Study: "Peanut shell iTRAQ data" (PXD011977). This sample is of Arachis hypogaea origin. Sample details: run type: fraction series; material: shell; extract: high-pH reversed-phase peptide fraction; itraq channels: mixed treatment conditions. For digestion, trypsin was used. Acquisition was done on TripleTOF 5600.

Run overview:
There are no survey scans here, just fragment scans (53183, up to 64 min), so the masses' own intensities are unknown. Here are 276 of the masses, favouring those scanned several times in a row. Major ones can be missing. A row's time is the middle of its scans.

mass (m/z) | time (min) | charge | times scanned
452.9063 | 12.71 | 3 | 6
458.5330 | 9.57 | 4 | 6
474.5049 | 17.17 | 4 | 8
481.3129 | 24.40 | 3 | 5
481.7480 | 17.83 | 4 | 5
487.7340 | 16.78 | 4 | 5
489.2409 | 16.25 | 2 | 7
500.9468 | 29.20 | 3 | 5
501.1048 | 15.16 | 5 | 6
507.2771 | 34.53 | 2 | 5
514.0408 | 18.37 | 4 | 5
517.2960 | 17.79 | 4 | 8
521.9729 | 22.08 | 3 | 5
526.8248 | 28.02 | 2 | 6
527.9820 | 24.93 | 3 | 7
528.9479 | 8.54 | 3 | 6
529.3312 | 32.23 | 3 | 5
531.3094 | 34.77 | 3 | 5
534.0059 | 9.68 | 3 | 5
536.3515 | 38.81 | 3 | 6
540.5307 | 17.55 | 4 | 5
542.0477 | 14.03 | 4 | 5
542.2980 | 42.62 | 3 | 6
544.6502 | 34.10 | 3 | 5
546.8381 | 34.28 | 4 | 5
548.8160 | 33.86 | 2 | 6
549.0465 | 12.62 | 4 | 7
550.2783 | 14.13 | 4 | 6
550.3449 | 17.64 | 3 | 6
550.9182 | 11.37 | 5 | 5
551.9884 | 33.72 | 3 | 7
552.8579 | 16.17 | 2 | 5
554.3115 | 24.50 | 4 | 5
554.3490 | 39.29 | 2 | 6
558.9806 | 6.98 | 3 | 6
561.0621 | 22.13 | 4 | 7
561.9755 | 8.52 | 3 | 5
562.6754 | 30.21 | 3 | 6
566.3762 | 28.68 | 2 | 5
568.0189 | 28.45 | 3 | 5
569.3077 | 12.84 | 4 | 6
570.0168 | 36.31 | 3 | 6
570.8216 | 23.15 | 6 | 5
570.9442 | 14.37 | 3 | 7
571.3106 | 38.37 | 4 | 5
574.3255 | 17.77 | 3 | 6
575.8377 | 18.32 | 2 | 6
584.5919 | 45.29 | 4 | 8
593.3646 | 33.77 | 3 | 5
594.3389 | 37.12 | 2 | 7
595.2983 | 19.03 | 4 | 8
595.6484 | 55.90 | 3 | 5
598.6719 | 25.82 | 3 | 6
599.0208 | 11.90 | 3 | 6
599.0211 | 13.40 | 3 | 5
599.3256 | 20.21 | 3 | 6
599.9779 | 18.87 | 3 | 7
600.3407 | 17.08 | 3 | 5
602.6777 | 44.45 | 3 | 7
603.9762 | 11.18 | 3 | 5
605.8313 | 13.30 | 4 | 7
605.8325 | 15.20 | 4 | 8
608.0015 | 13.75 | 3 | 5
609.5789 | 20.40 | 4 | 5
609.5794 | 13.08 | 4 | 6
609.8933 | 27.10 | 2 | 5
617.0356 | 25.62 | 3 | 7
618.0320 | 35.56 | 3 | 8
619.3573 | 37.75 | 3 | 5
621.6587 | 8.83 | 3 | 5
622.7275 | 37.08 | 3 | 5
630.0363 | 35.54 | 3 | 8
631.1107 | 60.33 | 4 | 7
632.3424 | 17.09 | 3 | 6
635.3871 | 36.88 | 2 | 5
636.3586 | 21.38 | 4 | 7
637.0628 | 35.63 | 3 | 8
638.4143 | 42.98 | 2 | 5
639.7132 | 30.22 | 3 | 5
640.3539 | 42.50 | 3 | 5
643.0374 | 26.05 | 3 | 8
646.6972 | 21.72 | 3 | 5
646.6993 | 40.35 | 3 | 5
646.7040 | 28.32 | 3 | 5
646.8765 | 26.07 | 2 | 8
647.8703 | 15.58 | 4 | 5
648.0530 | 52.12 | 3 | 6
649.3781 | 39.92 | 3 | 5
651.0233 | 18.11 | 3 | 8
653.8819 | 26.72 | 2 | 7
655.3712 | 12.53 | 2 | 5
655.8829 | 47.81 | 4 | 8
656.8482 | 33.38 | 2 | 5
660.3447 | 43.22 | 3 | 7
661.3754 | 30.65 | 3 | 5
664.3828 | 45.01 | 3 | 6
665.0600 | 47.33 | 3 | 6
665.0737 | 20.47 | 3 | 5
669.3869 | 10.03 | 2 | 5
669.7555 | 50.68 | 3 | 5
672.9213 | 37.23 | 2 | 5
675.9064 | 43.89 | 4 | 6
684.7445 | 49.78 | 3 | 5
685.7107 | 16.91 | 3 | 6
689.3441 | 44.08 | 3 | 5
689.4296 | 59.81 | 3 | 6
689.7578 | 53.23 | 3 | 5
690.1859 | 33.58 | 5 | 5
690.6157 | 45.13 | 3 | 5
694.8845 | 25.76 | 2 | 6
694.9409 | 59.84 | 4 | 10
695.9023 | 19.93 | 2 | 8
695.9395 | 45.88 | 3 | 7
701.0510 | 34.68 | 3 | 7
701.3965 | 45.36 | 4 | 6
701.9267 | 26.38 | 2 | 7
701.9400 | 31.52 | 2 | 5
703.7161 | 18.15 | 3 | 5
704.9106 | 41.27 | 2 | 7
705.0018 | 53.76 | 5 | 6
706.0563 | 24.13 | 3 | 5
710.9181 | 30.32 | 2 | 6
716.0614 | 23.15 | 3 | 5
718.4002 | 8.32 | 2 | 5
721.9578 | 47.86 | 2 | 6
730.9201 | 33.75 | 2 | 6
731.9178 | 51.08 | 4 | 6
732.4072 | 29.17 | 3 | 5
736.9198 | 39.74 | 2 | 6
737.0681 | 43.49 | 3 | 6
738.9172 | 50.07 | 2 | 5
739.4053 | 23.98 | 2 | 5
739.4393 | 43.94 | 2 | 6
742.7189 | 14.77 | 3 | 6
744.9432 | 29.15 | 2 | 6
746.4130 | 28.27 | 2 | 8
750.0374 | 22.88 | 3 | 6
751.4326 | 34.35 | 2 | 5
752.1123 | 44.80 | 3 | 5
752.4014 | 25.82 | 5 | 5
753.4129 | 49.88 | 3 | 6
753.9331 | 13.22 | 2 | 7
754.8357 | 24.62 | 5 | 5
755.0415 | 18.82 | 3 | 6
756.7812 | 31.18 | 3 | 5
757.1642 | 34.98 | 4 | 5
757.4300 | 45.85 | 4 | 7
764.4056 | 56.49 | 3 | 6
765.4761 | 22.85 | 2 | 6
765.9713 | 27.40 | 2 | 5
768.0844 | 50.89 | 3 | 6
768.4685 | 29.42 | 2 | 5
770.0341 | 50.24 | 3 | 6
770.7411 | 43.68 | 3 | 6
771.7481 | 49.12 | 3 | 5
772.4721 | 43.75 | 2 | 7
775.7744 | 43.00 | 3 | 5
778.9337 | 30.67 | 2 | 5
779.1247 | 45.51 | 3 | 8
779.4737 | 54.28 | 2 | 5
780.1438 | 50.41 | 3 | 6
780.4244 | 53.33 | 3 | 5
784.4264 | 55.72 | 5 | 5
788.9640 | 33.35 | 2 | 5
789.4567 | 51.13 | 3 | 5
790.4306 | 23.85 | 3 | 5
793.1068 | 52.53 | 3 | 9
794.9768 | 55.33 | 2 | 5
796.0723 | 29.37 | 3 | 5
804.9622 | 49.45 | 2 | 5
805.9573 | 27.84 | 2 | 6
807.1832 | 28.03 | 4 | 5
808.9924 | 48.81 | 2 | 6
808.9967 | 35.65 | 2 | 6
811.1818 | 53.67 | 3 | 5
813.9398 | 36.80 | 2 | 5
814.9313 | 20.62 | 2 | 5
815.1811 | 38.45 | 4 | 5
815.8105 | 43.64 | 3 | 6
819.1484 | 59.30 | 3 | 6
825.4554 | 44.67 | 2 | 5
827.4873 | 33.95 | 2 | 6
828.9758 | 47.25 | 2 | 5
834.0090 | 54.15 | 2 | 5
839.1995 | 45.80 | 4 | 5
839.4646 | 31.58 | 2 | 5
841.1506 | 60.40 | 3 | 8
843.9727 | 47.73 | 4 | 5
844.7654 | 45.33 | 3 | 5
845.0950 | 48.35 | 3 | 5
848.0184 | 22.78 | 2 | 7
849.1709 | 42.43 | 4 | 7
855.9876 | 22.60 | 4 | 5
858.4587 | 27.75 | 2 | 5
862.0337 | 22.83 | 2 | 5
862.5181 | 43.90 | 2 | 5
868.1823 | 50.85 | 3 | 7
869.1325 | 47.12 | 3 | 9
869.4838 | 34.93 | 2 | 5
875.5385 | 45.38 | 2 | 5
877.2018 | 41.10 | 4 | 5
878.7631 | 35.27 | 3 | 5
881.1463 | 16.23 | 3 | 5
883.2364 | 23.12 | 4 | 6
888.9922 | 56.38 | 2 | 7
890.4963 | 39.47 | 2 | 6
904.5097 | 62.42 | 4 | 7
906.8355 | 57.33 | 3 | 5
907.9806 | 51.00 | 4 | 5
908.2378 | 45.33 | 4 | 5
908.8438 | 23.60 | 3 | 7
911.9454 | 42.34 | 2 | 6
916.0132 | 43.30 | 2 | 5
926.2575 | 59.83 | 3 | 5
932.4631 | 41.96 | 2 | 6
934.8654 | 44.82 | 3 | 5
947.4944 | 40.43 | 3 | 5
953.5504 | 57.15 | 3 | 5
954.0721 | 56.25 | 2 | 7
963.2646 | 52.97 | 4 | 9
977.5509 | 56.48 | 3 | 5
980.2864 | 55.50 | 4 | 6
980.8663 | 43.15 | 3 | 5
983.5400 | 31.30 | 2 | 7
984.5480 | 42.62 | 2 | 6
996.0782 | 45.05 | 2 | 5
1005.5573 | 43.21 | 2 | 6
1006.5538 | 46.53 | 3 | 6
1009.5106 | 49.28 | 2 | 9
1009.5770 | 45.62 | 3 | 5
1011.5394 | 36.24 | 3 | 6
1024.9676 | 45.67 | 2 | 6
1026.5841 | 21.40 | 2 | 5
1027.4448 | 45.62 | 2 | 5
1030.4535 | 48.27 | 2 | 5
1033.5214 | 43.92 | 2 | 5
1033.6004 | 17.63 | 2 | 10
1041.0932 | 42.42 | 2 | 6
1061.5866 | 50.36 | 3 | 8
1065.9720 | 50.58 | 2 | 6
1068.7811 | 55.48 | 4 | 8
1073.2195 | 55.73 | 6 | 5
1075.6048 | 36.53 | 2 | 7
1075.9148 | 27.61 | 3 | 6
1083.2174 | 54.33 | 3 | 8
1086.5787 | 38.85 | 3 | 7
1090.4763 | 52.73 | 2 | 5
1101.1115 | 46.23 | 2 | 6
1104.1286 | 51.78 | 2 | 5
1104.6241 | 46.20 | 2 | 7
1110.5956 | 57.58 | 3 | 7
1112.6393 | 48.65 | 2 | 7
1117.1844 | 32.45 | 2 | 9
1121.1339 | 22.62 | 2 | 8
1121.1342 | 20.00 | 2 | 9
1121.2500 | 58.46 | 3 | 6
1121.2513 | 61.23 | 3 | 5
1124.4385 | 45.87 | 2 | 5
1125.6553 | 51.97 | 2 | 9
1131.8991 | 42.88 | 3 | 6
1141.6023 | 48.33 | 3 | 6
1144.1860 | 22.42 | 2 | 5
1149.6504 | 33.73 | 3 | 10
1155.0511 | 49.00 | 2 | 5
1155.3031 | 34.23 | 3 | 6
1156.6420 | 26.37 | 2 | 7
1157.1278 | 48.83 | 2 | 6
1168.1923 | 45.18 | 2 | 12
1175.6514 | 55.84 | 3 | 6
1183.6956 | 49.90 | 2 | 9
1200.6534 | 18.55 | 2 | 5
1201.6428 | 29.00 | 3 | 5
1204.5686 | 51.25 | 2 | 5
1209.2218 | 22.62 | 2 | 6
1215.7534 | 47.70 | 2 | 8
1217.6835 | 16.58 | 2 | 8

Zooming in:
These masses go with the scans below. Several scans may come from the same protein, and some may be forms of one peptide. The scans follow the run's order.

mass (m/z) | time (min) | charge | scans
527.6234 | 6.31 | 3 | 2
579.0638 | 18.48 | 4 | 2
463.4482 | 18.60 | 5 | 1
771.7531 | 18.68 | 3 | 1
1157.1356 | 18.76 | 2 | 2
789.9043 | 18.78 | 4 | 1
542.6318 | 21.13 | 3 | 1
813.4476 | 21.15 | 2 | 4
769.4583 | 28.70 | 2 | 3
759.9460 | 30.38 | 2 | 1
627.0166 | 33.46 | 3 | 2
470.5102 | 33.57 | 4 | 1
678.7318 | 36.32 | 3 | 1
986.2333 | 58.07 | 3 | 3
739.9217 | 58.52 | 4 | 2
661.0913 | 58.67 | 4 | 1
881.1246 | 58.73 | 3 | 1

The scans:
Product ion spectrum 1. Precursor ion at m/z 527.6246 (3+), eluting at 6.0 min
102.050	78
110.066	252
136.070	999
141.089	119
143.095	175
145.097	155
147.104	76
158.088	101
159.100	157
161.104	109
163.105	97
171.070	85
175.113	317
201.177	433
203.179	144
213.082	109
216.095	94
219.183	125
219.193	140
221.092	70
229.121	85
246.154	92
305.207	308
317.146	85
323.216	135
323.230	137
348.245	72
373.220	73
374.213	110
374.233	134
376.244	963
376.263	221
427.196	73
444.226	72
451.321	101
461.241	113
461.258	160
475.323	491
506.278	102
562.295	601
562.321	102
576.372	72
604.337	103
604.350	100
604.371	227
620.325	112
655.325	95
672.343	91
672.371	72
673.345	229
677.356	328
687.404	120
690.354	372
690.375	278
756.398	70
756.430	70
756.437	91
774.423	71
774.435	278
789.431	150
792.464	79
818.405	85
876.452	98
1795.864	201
Peptide candidates:
1. [iTRAQ8plex]-AVETSVQTSQAR (near certain, 99%)
Protein: Sugar phosphate transporter domain-containing protein (Ahy_A10g048728, A0A445B5R1)
Peaks accounted for:
246.154,y2
317.146,internal-QTS
374.213,y3
376.244,b1
444.226,y4-NH3
461.241,y4
475.323,b2
562.295,y5
576.372,a3
604.371,b3
672.343,y6-H2O
687.404,b4-H2O
690.354,y6
774.435,b5-H2O
789.431,y7
876.452,y8

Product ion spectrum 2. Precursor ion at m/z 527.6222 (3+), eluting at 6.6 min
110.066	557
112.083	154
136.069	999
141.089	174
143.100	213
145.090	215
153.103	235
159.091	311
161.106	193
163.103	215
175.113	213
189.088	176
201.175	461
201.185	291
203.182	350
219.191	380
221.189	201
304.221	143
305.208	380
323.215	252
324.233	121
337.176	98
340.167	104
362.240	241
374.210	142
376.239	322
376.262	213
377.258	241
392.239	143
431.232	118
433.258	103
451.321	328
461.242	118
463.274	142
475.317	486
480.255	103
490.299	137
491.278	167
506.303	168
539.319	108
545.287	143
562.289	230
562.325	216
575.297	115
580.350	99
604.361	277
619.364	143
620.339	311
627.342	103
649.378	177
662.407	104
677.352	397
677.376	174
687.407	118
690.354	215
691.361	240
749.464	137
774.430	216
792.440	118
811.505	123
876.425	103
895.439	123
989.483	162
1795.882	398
Same precursor as scan 1. Shared peaks include scan 1's b2, b3, y3, y4, y5 and y6.
Peptide candidates:
1. [iTRAQ8plex]-AVETSVQTSQAR (very likely, 90%)
Protein: Sugar phosphate transporter domain-containing protein (Ahy_A10g048728, A0A445B5R1)
Peaks accounted for:
374.210,y3
461.242,y4
475.317,b2
480.255,y9-H2O^2
562.289,y5
604.361,b3
687.407,b4-H2O
690.354,y6
774.430,b5-H2O
792.440,b5

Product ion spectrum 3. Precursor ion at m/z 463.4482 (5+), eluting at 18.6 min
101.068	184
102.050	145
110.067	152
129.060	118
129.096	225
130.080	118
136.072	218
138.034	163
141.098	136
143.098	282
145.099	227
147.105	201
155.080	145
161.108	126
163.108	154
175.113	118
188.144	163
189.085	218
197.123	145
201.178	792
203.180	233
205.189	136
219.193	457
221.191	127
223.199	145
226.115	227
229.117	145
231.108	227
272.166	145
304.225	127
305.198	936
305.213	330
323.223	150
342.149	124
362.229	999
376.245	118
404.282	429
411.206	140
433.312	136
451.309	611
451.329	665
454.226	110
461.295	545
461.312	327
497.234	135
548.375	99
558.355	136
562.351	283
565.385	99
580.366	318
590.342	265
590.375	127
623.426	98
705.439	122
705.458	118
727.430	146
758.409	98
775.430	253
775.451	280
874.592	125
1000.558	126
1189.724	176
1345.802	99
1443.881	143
Peptide candidates:
1. [iTRAQ8plex]-GVEQGPQIDTEQFEK[iTRAQ8plex] (very likely, 90%)
Protein: aldehyde dehydrogenase (NAD(+)) (Ahy_B01g054897, A0A445AUI1)
Peaks accounted for:
305.213,tag ion
362.229,b1
433.312,a2
454.226,internal-PQID
461.295,b2
562.351,a3
580.366,y2
590.342,b3
727.430,y3
758.409,b5-NH3
775.430,b5

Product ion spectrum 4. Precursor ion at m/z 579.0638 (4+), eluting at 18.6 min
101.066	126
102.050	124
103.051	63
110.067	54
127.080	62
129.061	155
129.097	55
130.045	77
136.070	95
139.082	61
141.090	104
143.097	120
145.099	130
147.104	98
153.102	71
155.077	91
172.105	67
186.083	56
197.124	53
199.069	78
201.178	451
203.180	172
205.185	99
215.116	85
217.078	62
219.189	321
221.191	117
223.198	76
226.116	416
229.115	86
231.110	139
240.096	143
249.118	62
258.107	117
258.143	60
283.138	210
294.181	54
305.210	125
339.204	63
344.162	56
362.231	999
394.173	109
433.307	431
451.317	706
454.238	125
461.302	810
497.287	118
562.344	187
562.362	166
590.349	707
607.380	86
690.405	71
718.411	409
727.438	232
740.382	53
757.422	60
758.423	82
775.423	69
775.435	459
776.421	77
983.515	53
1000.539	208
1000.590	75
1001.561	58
Same neutral mass as scan 3, at another charge and at about the same time. The peaks in common include that scan's b1, b2, b3, b5 and y3.
Peptide candidates:
1. [iTRAQ8plex]-GVEQGPQIDTEQFEK[iTRAQ8plex] (near certain, 99%)
Protein: aldehyde dehydrogenase (NAD(+)) (Ahy_B01g054897, A0A445AUI1)
Peaks accounted for:
240.096,internal-EQ-H2O
258.107,internal-EQ
283.138,internal-QGP
339.204,internal-PQI
362.231,b1
433.307,a2
451.317,y1
461.302,b2
562.344,a3
590.349,b3
690.405,a4
718.411,b4
727.438,y3
757.422,b5-H2O
775.423,b5
983.515,b7-NH3
1000.539,b7

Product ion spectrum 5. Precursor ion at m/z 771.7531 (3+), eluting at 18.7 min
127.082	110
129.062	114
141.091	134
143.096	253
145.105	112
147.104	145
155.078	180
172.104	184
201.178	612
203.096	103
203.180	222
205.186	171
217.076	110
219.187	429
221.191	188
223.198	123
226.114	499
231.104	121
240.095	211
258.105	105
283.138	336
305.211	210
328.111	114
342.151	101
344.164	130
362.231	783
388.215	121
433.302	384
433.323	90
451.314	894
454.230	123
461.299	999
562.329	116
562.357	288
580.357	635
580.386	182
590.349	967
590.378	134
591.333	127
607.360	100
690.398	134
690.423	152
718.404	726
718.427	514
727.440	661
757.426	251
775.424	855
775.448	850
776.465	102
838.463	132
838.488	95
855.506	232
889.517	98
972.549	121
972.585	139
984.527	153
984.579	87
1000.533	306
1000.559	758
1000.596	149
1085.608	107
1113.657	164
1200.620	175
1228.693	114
The same neutral mass as scan 4, at another charge and at about the same time. Recurring here: scan 4's b1, b2, b3, b4, b5, b7, y1 and y3.
Peptide candidates:
1. [iTRAQ8plex]-GVEQGPQIDTEQFEK[iTRAQ8plex] (near certain, 99%)
Protein: aldehyde dehydrogenase (NAD(+)) (Ahy_B01g054897, A0A445AUI1)
Peaks accounted for:
240.095,internal-EQ-H2O
258.105,internal-EQ
283.138,internal-QGP
305.211,tag ion
362.231,b1
433.302,a2
451.314,y1
454.230,internal-PQID
461.299,b2
562.357,a3
580.357,y2
590.349,b3
718.404,b4
727.440,y3
757.426,b5-H2O
775.424,b5
838.463,y4-NH3
984.527,y5
1000.533,b7
1200.620,y7

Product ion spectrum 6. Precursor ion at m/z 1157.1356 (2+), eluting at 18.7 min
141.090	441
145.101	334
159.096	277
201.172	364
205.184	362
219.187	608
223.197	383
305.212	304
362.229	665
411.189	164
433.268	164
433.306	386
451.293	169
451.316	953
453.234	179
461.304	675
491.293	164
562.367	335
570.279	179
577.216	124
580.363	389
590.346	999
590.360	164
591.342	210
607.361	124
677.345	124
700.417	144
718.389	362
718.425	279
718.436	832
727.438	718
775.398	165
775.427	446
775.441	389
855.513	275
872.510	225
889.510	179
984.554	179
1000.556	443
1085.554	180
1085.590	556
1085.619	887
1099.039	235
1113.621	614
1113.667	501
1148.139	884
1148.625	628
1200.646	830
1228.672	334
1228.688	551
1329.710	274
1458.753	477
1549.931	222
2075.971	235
The same neutral mass as scan 5, at another charge and at about the same time. The peaks in common include that scan's b1, b2, b3, b5, y1, y2 and y3.
Peptide candidates:
1. [iTRAQ8plex]-GVEQGPQIDTEQFEK[iTRAQ8plex] (near certain, 99%)
Protein: aldehyde dehydrogenase (NAD(+)) (Ahy_B01g054897, A0A445AUI1)
Peaks accounted for:
305.212,tag ion
362.229,b1
433.306,a2
451.316,y1
461.304,b2
580.363,y2
590.346,b3
727.438,y3
775.427,b5
1000.556,b7
1085.590,y6
1113.621,b8
1228.672,b9
1329.710,b10
1458.753,b11

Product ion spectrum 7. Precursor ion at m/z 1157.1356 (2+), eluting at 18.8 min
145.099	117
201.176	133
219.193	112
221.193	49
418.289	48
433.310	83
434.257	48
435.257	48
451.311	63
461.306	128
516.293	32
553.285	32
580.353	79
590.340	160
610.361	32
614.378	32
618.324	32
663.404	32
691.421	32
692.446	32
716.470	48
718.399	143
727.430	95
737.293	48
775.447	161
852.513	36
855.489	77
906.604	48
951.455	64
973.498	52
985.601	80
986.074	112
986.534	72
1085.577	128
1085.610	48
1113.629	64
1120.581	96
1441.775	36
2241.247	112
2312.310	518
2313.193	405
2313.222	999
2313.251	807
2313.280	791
The same precursor as scan 6 and at about the same time. Shared peaks include that scan's b2, b3, b8, y1, y2, y3 and y6.
Peptide candidates:
1. [iTRAQ8plex]-GVEQGPQIDTEQFEK[iTRAQ8plex] (near certain, 99%)
Protein: aldehyde dehydrogenase (NAD(+)) (Ahy_B01g054897, A0A445AUI1)
Peaks accounted for:
433.310,a2
451.311,y1
461.306,b2
580.353,y2
590.340,b3
718.399,b4
727.430,y3
855.489,y4
1085.577,y6
1113.629,b8
1441.775,y9
2313.222,p

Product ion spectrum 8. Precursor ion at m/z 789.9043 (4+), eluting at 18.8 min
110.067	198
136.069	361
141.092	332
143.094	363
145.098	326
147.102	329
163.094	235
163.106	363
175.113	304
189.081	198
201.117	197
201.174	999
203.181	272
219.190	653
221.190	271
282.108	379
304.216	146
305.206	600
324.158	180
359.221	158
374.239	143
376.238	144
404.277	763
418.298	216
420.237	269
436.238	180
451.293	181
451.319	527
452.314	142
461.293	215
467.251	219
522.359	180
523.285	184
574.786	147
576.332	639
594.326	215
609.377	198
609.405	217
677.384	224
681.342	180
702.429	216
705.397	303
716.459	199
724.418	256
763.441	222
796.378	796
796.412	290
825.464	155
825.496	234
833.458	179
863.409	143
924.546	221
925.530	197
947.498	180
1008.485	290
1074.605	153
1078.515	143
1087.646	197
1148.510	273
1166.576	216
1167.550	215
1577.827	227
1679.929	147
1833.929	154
Peptide candidates:
1. [iTRAQ8plex]-VGDEQNEGDGDGGPPELLFSHGGHK[iTRAQ8plex] (very likely, 90%)
Protein: HMA domain-containing protein (Ahy_A03g016412, A0A445E352)
Peaks accounted for:
404.277,b1
420.237,y5^2
451.319,y1
576.332,b3
702.429,y4
1679.929,y13
1833.929,y15-H2O

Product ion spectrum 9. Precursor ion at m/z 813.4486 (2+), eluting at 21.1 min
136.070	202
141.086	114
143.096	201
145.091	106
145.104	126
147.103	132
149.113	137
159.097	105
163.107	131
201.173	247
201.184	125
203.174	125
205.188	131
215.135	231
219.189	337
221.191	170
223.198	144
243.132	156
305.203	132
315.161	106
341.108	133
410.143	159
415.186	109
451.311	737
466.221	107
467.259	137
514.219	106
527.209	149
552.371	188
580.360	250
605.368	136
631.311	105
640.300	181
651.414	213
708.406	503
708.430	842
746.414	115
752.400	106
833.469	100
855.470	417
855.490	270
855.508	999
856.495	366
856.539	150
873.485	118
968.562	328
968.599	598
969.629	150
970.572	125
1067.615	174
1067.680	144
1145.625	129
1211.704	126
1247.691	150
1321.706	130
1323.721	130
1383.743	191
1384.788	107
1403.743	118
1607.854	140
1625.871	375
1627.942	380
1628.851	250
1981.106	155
Peptide candidates:
1. LEGDGSVLFGAEK[iTRAQ8plex] (near certain, 99%)
Protein: Leucine-rich repeat-containing N-terminal plant-type domain-containing protein (Ahy_A03g010486, A0A445DM99)
Peaks accounted for:
215.135,a2
243.132,b2
415.186,b4
451.311,y1
580.360,y2
640.300,b7-H2O
708.430,y4
855.490,y5
968.562,y6
1211.704,y9
1383.743,y11
1625.871,p

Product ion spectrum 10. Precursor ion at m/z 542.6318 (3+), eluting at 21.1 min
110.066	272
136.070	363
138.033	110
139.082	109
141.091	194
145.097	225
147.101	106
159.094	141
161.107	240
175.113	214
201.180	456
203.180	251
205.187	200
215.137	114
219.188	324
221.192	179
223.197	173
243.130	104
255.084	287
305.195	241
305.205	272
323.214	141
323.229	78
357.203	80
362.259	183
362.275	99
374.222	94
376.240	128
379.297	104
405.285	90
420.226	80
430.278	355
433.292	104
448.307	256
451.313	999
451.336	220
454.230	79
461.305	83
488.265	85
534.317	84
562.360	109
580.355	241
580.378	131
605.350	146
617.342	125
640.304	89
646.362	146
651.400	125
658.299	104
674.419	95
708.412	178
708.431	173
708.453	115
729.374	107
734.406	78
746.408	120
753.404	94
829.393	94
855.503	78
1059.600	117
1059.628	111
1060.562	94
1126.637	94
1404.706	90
Same neutral mass as scan 9, at another charge and at about the same time. The peaks in common include that scan's b2, y1 and y2.
Peptide candidates:
1. LEGDGSVLFGAEK[iTRAQ8plex] (near certain, 99%)
Protein: Leucine-rich repeat-containing N-terminal plant-type domain-containing protein (Ahy_A03g010486, A0A445DM99)
Peaks accounted for:
215.137,a2
243.130,b2
451.313,y1
534.317,y7^2
580.355,y2
651.400,y3
658.299,b7
708.412,y4

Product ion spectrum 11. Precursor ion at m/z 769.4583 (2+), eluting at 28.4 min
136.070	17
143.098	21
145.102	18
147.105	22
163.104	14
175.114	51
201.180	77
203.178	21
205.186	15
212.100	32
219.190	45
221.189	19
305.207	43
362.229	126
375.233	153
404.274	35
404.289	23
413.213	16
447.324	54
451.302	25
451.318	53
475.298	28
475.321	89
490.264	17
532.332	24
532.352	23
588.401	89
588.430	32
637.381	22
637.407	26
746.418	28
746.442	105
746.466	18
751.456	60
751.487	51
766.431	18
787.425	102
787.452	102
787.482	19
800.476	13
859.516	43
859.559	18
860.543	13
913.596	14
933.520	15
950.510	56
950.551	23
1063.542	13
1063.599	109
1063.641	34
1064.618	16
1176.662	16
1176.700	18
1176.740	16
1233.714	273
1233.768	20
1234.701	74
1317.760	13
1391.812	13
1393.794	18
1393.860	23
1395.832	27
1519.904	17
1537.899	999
Peptide candidates:
1. [iTRAQ8plex]-GILYPSIDSIR (near certain, 99%)
Protein: Malic enzyme (Ahy_B02g058031, A0A445ADN6)
Peaks accounted for:
362.229,b1
375.233,y3
447.324,a2
475.321,b2
490.264,y4
588.401,b3
751.456,b4
787.425,y7
950.510,y8
1063.599,y9
1176.662,y10

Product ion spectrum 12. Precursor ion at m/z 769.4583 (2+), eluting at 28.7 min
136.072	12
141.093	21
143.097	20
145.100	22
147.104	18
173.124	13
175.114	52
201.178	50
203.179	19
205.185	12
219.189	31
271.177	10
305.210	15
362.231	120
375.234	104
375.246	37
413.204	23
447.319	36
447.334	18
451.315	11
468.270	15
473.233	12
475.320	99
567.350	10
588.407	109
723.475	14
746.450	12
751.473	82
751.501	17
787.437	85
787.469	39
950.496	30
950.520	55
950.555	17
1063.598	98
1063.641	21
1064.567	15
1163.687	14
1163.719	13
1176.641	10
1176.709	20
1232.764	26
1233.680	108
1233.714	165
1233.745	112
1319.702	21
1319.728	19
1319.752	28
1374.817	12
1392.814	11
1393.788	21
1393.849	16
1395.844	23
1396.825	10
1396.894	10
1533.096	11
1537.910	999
Same precursor as scan 11 and at about the same time. The peaks in common include scan 11's b2, b3, b4, y3, y7, y8, y9 and y10.
Peptide candidates:
1. [iTRAQ8plex]-GILYPSIDSIR (near certain, 99%)
Protein: Malic enzyme (Ahy_B02g058031, A0A445ADN6)
Peaks accounted for:
271.177,y2-NH3
362.231,b1
375.234,y3
413.204,internal-PSID
447.319,a2
473.233,y4-NH3
475.320,b2
588.407,b3
723.475,a4
751.473,b4
787.437,y7
950.496,y8
1063.598,y9
1176.641,y10

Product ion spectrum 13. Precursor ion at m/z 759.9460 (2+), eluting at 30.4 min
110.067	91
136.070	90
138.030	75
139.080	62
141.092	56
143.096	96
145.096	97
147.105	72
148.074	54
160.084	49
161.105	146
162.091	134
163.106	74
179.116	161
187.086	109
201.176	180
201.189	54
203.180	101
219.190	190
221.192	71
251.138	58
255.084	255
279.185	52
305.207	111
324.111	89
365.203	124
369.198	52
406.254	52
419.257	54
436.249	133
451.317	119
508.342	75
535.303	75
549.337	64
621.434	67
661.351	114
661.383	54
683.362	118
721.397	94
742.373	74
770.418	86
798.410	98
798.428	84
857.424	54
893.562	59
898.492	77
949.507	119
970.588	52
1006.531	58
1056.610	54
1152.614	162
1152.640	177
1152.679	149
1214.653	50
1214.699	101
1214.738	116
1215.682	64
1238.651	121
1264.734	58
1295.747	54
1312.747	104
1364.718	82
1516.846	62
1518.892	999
Peptide candidates:
1. [iTRAQ8plex]-MLSFDIGK[iTRAQ8plex] (likely, 65%)
2. anything else (long shot, 35%)
Protein: Leucine-rich repeat-containing N-terminal plant-type domain-containing protein (Ahy_A03g010486, A0A445DM99), if the peptide is right
Peaks accounted for:
436.249,b1
451.317,y1
508.342,y2
549.337,b2
621.434,y3

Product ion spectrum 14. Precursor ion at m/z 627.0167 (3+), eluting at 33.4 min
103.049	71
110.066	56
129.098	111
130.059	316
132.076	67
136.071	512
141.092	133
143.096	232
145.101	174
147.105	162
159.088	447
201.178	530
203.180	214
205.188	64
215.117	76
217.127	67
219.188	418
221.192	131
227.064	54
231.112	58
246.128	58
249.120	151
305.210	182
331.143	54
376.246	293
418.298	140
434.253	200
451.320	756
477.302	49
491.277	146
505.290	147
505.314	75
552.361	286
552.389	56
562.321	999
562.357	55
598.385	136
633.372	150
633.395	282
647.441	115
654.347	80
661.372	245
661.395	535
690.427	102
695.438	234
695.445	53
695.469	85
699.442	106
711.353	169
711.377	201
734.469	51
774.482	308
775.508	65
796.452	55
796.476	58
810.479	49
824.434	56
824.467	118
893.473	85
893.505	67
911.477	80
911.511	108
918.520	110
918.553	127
Peptide candidates:
1. [iTRAQ8plex]-EGYGLSWSPFK[iTRAQ8plex] (near certain, 99%)
Protein: HMA domain-containing protein (Ahy_A03g016412, A0A445E352)
Peaks accounted for:
305.210,tag ion
434.253,b1
451.320,y1
491.277,b2
598.385,y2
654.347,b3
695.438,y3
711.353,b4
796.452,a5
824.434,b5
893.473,b6-H2O
911.477,b6

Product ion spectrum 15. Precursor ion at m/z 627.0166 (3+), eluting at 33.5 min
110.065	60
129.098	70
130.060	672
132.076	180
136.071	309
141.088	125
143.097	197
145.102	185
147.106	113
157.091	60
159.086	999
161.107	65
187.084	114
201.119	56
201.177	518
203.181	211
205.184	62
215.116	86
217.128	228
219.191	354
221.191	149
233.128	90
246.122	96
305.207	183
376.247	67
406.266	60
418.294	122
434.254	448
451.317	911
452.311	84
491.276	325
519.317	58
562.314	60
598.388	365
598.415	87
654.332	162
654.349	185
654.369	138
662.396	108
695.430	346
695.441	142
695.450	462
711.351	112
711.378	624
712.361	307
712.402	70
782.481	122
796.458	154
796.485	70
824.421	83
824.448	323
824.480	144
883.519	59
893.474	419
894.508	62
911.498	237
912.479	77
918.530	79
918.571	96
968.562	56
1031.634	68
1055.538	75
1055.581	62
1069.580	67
The same precursor as scan 14 and at about the same time. Shared peaks include scan 14's b1, b2, b3, b4, b5, y1, y2 and y3.
Peptide candidates:
1. [iTRAQ8plex]-EGYGLSWSPFK[iTRAQ8plex] (near certain, 99%)
Protein: HMA domain-containing protein (Ahy_A03g016412, A0A445E352)
Peaks accounted for:
406.266,a1
434.254,b1
451.317,y1
491.276,b2
598.388,y2
654.332,b3
695.441,y3
711.351,b4
782.481,y4
824.448,b5
893.474,b6-H2O
968.562,y5
1055.581,y6

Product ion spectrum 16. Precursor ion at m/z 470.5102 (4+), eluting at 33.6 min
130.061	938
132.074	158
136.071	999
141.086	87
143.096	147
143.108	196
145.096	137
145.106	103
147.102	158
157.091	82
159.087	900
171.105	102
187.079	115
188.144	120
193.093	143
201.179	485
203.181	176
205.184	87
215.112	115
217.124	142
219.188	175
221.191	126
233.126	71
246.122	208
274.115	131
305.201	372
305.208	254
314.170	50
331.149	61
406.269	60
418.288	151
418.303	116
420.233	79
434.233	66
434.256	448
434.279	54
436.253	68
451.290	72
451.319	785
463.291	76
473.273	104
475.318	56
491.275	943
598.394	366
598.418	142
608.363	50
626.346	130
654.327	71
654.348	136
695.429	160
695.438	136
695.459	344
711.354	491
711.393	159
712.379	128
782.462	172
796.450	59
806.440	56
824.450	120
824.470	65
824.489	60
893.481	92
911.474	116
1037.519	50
The same neutral mass as scan 15, in a different charge state and at about the same time. Recurring here: scan 15's b1, b2, b4, b5, y1, y2 and y3.
Peptide candidates:
1. [iTRAQ8plex]-EGYGLSWSPFK[iTRAQ8plex] (near certain, 99%)
Protein: HMA domain-containing protein (Ahy_A03g016412, A0A445E352)
Peaks accounted for:
434.256,b1
451.319,y1
463.291,a2
473.273,b2-H2O
491.275,b2
598.394,y2
626.346,a3
654.348,b3
695.438,y3
711.354,b4
782.462,y4
796.450,a5
806.440,b5-H2O
824.450,b5
893.481,b6-H2O
911.474,b6

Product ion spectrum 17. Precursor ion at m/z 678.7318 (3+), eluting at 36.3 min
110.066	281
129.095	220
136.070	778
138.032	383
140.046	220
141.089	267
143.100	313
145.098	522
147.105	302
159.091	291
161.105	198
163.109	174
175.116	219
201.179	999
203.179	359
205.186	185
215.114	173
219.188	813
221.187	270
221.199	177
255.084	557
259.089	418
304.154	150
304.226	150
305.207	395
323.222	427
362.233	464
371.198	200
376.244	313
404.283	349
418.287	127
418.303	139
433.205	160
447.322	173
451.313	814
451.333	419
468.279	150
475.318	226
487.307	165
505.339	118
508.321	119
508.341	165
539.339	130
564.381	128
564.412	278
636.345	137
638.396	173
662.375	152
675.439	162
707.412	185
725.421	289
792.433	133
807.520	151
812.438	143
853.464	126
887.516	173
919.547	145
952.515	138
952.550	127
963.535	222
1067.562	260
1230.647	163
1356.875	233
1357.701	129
Peptide candidates:
1. [iTRAQ8plex]-GIYSLNNYLQIK[iTRAQ8plex] (near certain, 99%)
Protein: aldehyde dehydrogenase (NAD(+)) (Ahy_B01g054897, A0A445AUI1)
Peaks accounted for:
362.233,b1
447.322,a2
451.313,y1
475.318,b2
564.412,y2
675.439,y3-NH3
707.412,b4-H2O
725.421,b4
952.550,b6

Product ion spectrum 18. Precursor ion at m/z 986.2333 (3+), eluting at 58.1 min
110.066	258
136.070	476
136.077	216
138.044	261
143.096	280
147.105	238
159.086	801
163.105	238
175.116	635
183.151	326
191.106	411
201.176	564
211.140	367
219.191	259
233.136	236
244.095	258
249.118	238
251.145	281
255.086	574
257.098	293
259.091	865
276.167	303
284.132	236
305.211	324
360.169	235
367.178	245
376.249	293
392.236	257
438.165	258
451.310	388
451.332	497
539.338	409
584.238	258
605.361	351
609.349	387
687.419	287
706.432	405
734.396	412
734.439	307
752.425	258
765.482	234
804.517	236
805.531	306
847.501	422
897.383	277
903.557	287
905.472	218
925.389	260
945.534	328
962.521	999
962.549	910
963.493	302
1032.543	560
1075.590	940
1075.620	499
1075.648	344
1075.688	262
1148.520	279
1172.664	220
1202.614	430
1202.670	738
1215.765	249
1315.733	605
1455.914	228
Peptide candidates:
1. [iTRAQ8plex]-SVNELDLPILGWLGLSAQHGTIYR (very likely, 90%)
Protein: Iso-Ara h3 (Q0GM57)
Peaks accounted for:
136.077,imm Y
175.116,y1
605.361,b3
609.349,y5
734.396,b4
847.501,b5
962.521,b6
1032.543,y9
1075.590,b7
1172.664,b8
1202.614,y11
1315.733,y12

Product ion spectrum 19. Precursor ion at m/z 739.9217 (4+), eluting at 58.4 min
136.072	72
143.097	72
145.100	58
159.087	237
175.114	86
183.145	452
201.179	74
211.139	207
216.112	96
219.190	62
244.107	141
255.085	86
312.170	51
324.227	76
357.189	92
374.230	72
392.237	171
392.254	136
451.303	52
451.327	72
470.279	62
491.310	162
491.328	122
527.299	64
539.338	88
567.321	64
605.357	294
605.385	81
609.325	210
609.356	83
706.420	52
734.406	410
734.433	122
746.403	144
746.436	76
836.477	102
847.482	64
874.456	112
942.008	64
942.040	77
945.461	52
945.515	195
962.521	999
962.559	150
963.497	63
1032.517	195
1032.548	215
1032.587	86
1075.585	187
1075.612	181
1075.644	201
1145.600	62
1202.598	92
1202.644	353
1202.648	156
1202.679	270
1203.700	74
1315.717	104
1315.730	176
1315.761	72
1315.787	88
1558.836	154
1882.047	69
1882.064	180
The same neutral mass as scan 18, at another charge and at about the same time. The peaks in common include scan 18's b3, b4, b5, b6, b7 and y12.
Peptide candidates:
1. [iTRAQ8plex]-SVNELDLPILGWLGLSAQHGTIYR (near certain, 99%)
Protein: Iso-Ara h3 (Q0GM57)
Peaks accounted for:
324.227,internal-LPI
470.279,internal-ILGW
491.310,b2
605.357,b3
609.325,y5
734.406,b4
746.403,y6
847.482,b5
874.456,y7
962.521,b6
1032.517,y9
1075.585,b7
1145.600,y10
1202.644,y11
1315.717,y12
1558.836,y14
1882.047,y17

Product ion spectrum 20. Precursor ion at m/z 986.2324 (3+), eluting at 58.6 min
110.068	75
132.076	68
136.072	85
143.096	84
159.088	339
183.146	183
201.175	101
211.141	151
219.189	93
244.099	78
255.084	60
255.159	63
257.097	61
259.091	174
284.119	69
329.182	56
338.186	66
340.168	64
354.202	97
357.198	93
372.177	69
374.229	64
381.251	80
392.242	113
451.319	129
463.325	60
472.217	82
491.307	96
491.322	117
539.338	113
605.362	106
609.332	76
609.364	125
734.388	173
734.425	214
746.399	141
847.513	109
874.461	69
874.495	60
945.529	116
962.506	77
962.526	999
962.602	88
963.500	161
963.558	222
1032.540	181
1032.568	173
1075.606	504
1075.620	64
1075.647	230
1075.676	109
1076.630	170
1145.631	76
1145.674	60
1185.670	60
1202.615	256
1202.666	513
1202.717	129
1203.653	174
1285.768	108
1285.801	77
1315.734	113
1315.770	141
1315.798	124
The same precursor as scan 18. Shared peaks include that scan's b3, b4, b6, b7, y9, y11 and y12.
Peptide candidates:
1. [iTRAQ8plex]-SVNELDLPILGWLGLSAQHGTIYR (near certain, 99%)
Protein: Iso-Ara h3 (Q0GM57)
Peaks accounted for:
329.182,internal-GLSA
338.186,y2
381.251,internal-PILG
392.242,b1
463.325,a2
491.307,b2
605.362,b3
609.332,y5
734.388,b4
746.399,y6
874.461,y7
962.506,b6
1032.540,y9
1075.606,b7
1145.631,y10
1202.615,y11
1315.734,y12

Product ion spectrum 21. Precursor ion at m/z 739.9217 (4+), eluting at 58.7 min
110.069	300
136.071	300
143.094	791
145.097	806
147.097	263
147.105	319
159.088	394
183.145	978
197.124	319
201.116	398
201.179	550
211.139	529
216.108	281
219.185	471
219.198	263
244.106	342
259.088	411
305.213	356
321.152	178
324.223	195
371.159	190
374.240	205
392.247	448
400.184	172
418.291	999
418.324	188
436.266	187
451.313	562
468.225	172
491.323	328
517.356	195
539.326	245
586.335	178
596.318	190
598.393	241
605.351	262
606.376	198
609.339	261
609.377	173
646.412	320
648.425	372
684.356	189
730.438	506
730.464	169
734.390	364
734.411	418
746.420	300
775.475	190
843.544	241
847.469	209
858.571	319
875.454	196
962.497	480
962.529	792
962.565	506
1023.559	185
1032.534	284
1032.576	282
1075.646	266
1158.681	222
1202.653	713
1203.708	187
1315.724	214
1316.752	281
Same precursor as scan 19 and at about the same time. Shared peaks include scan 19's b3, b4, b5, y5, y9 and y12.
Peptide candidates:
1. [iTRAQ8plex]-SVNELDLPILGWLGLSAQHGTIYR (very likely, 90%)
Protein: Iso-Ara h3 (Q0GM57)
Peaks accounted for:
110.069,imm H
305.213,tag ion
321.152,y2-NH3
392.247,b1
605.351,b3
609.339,y5
734.390,b4
847.469,b5
962.497,b6
1032.534,y9
1315.724,y12

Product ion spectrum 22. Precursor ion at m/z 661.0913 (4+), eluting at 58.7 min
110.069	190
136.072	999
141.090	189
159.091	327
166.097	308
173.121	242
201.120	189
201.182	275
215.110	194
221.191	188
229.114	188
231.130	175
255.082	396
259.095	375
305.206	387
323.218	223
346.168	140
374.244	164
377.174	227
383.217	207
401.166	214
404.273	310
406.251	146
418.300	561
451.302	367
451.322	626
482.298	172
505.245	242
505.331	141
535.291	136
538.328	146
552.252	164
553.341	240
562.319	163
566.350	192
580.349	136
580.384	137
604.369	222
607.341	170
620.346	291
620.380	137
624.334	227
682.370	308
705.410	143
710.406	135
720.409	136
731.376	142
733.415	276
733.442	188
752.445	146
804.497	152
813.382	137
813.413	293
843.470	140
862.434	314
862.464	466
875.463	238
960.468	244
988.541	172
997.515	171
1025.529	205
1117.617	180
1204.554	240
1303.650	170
Peptide candidates:
1. [iTRAQ8plex]-LEGEEYLSIVDEFMEAVHAR (near certain, 99%)
Protein: Malic enzyme (Ahy_B02g058031, A0A445ADN6)
Peaks accounted for:
110.069,imm H
383.217,y3
418.300,b1
604.369,b3
682.370,y6
733.415,b4
813.413,y7
862.434,b5
960.468,y8
1025.529,b6
1204.554,y10

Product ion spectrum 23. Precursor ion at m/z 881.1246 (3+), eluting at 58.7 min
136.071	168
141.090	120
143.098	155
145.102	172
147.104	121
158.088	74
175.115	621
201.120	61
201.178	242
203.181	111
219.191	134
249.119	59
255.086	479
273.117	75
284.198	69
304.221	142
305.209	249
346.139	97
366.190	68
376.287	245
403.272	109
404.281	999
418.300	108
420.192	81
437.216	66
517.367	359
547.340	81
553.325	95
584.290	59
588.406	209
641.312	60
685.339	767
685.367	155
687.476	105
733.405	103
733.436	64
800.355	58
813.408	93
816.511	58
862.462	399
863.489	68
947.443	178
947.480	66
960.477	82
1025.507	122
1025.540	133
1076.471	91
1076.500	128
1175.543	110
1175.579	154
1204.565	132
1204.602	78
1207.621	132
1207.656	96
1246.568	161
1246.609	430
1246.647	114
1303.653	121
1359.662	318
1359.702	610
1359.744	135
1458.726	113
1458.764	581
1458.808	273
The same neutral mass as scan 22, in a different charge state and at about the same time. The peaks in common include that scan's b1, b4, b6, y7, y8 and y10.
Peptide candidates:
1. [iTRAQ8plex]-LEGEEYLSIVDEFMEAVHAR (near certain, 99%)
Protein: Malic enzyme (Ahy_B02g058031, A0A445ADN6)
Peaks accounted for:
175.115,y1
366.190,y3-NH3
418.300,b1
547.340,b2
553.325,y5
733.405,b4
813.408,y7
862.462,b5
960.477,y8
1025.507,b6
1204.565,y10
1207.621,b8-H2O
Likely also present: [iTRAQ8plex]-VIAVEFDTFFDR/2 at m/z 881.99, with y3 437.216, b2 517.367, y4 584.290, b3 588.406, y5 685.339, b4 687.476, y8 1076.471, y9 1175.543, y11 1359.662

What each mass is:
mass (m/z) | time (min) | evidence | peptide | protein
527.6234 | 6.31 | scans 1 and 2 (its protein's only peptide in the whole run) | [iTRAQ8plex]-AVETSVQTSQAR | Sugar phosphate transporter domain-containing protein (A0A445B5R1) (rests on one peptide)
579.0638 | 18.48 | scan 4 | [iTRAQ8plex]-GVEQGPQIDTEQFEK[iTRAQ8plex] | aldehyde dehydrogenase (NAD(+)) (A0A445AUI1)
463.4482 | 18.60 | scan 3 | [iTRAQ8plex]-GVEQGPQIDTEQFEK[iTRAQ8plex] | aldehyde dehydrogenase (NAD(+)) (A0A445AUI1)
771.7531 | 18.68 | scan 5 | [iTRAQ8plex]-GVEQGPQIDTEQFEK[iTRAQ8plex] | aldehyde dehydrogenase (NAD(+)) (A0A445AUI1)
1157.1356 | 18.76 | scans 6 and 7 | [iTRAQ8plex]-GVEQGPQIDTEQFEK[iTRAQ8plex] | aldehyde dehydrogenase (NAD(+)) (A0A445AUI1)
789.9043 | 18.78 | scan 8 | [iTRAQ8plex]-VGDEQNEGDGDGGPPELLFSHGGHK[iTRAQ8plex] | HMA domain-containing protein (A0A445E352)
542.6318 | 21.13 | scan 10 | LEGDGSVLFGAEK[iTRAQ8plex] | Leucine-rich repeat-containing N-terminal plant-type domain-containing protein (A0A445DM99)
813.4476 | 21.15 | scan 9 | LEGDGSVLFGAEK[iTRAQ8plex] | Leucine-rich repeat-containing N-terminal plant-type domain-containing protein (A0A445DM99)
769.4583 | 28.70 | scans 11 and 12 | [iTRAQ8plex]-GILYPSIDSIR | Malic enzyme (A0A445ADN6)
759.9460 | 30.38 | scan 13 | [iTRAQ8plex]-MLSFDIGK[iTRAQ8plex] (uncertain) | Leucine-rich repeat-containing N-terminal plant-type domain-containing protein (A0A445DM99), if the peptide is right
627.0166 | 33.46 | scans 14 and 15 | [iTRAQ8plex]-EGYGLSWSPFK[iTRAQ8plex] | HMA domain-containing protein (A0A445E352)
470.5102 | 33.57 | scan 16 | [iTRAQ8plex]-EGYGLSWSPFK[iTRAQ8plex] | HMA domain-containing protein (A0A445E352)
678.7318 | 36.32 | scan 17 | [iTRAQ8plex]-GIYSLNNYLQIK[iTRAQ8plex] | aldehyde dehydrogenase (NAD(+)) (A0A445AUI1)
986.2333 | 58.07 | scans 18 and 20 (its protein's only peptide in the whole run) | [iTRAQ8plex]-SVNELDLPILGWLGLSAQHGTIYR | Iso-Ara h3 (Q0GM57) (rests on one peptide)
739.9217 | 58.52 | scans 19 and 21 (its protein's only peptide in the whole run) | [iTRAQ8plex]-SVNELDLPILGWLGLSAQHGTIYR | Iso-Ara h3 (Q0GM57) (rests on one peptide)
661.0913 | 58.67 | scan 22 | [iTRAQ8plex]-LEGEEYLSIVDEFMEAVHAR | Malic enzyme (A0A445ADN6)
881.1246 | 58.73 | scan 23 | [iTRAQ8plex]-LEGEEYLSIVDEFMEAVHAR | Malic enzyme (A0A445ADN6)

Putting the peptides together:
- Scans 3, 4, 5, 6, 7 and 17: 2 peptides of aldehyde dehydrogenase (NAD(+)) (Ahy_B01g054897, A0A445AUI1). These scans cover residues 377-391 and 517-528 of its 540 residues.
- Scans 8, 14, 15 and 16: 2 peptides of HMA domain-containing protein (Ahy_A03g016412, A0A445E352). These scans cover residues 363-373 and 530-554 of its 605 residues.
- Scans 11, 12, 22 and 23: 2 peptides of Malic enzyme (Ahy_B02g058031, A0A445ADN6). These scans cover residues 244-263 and 535-545 of its 604 residues.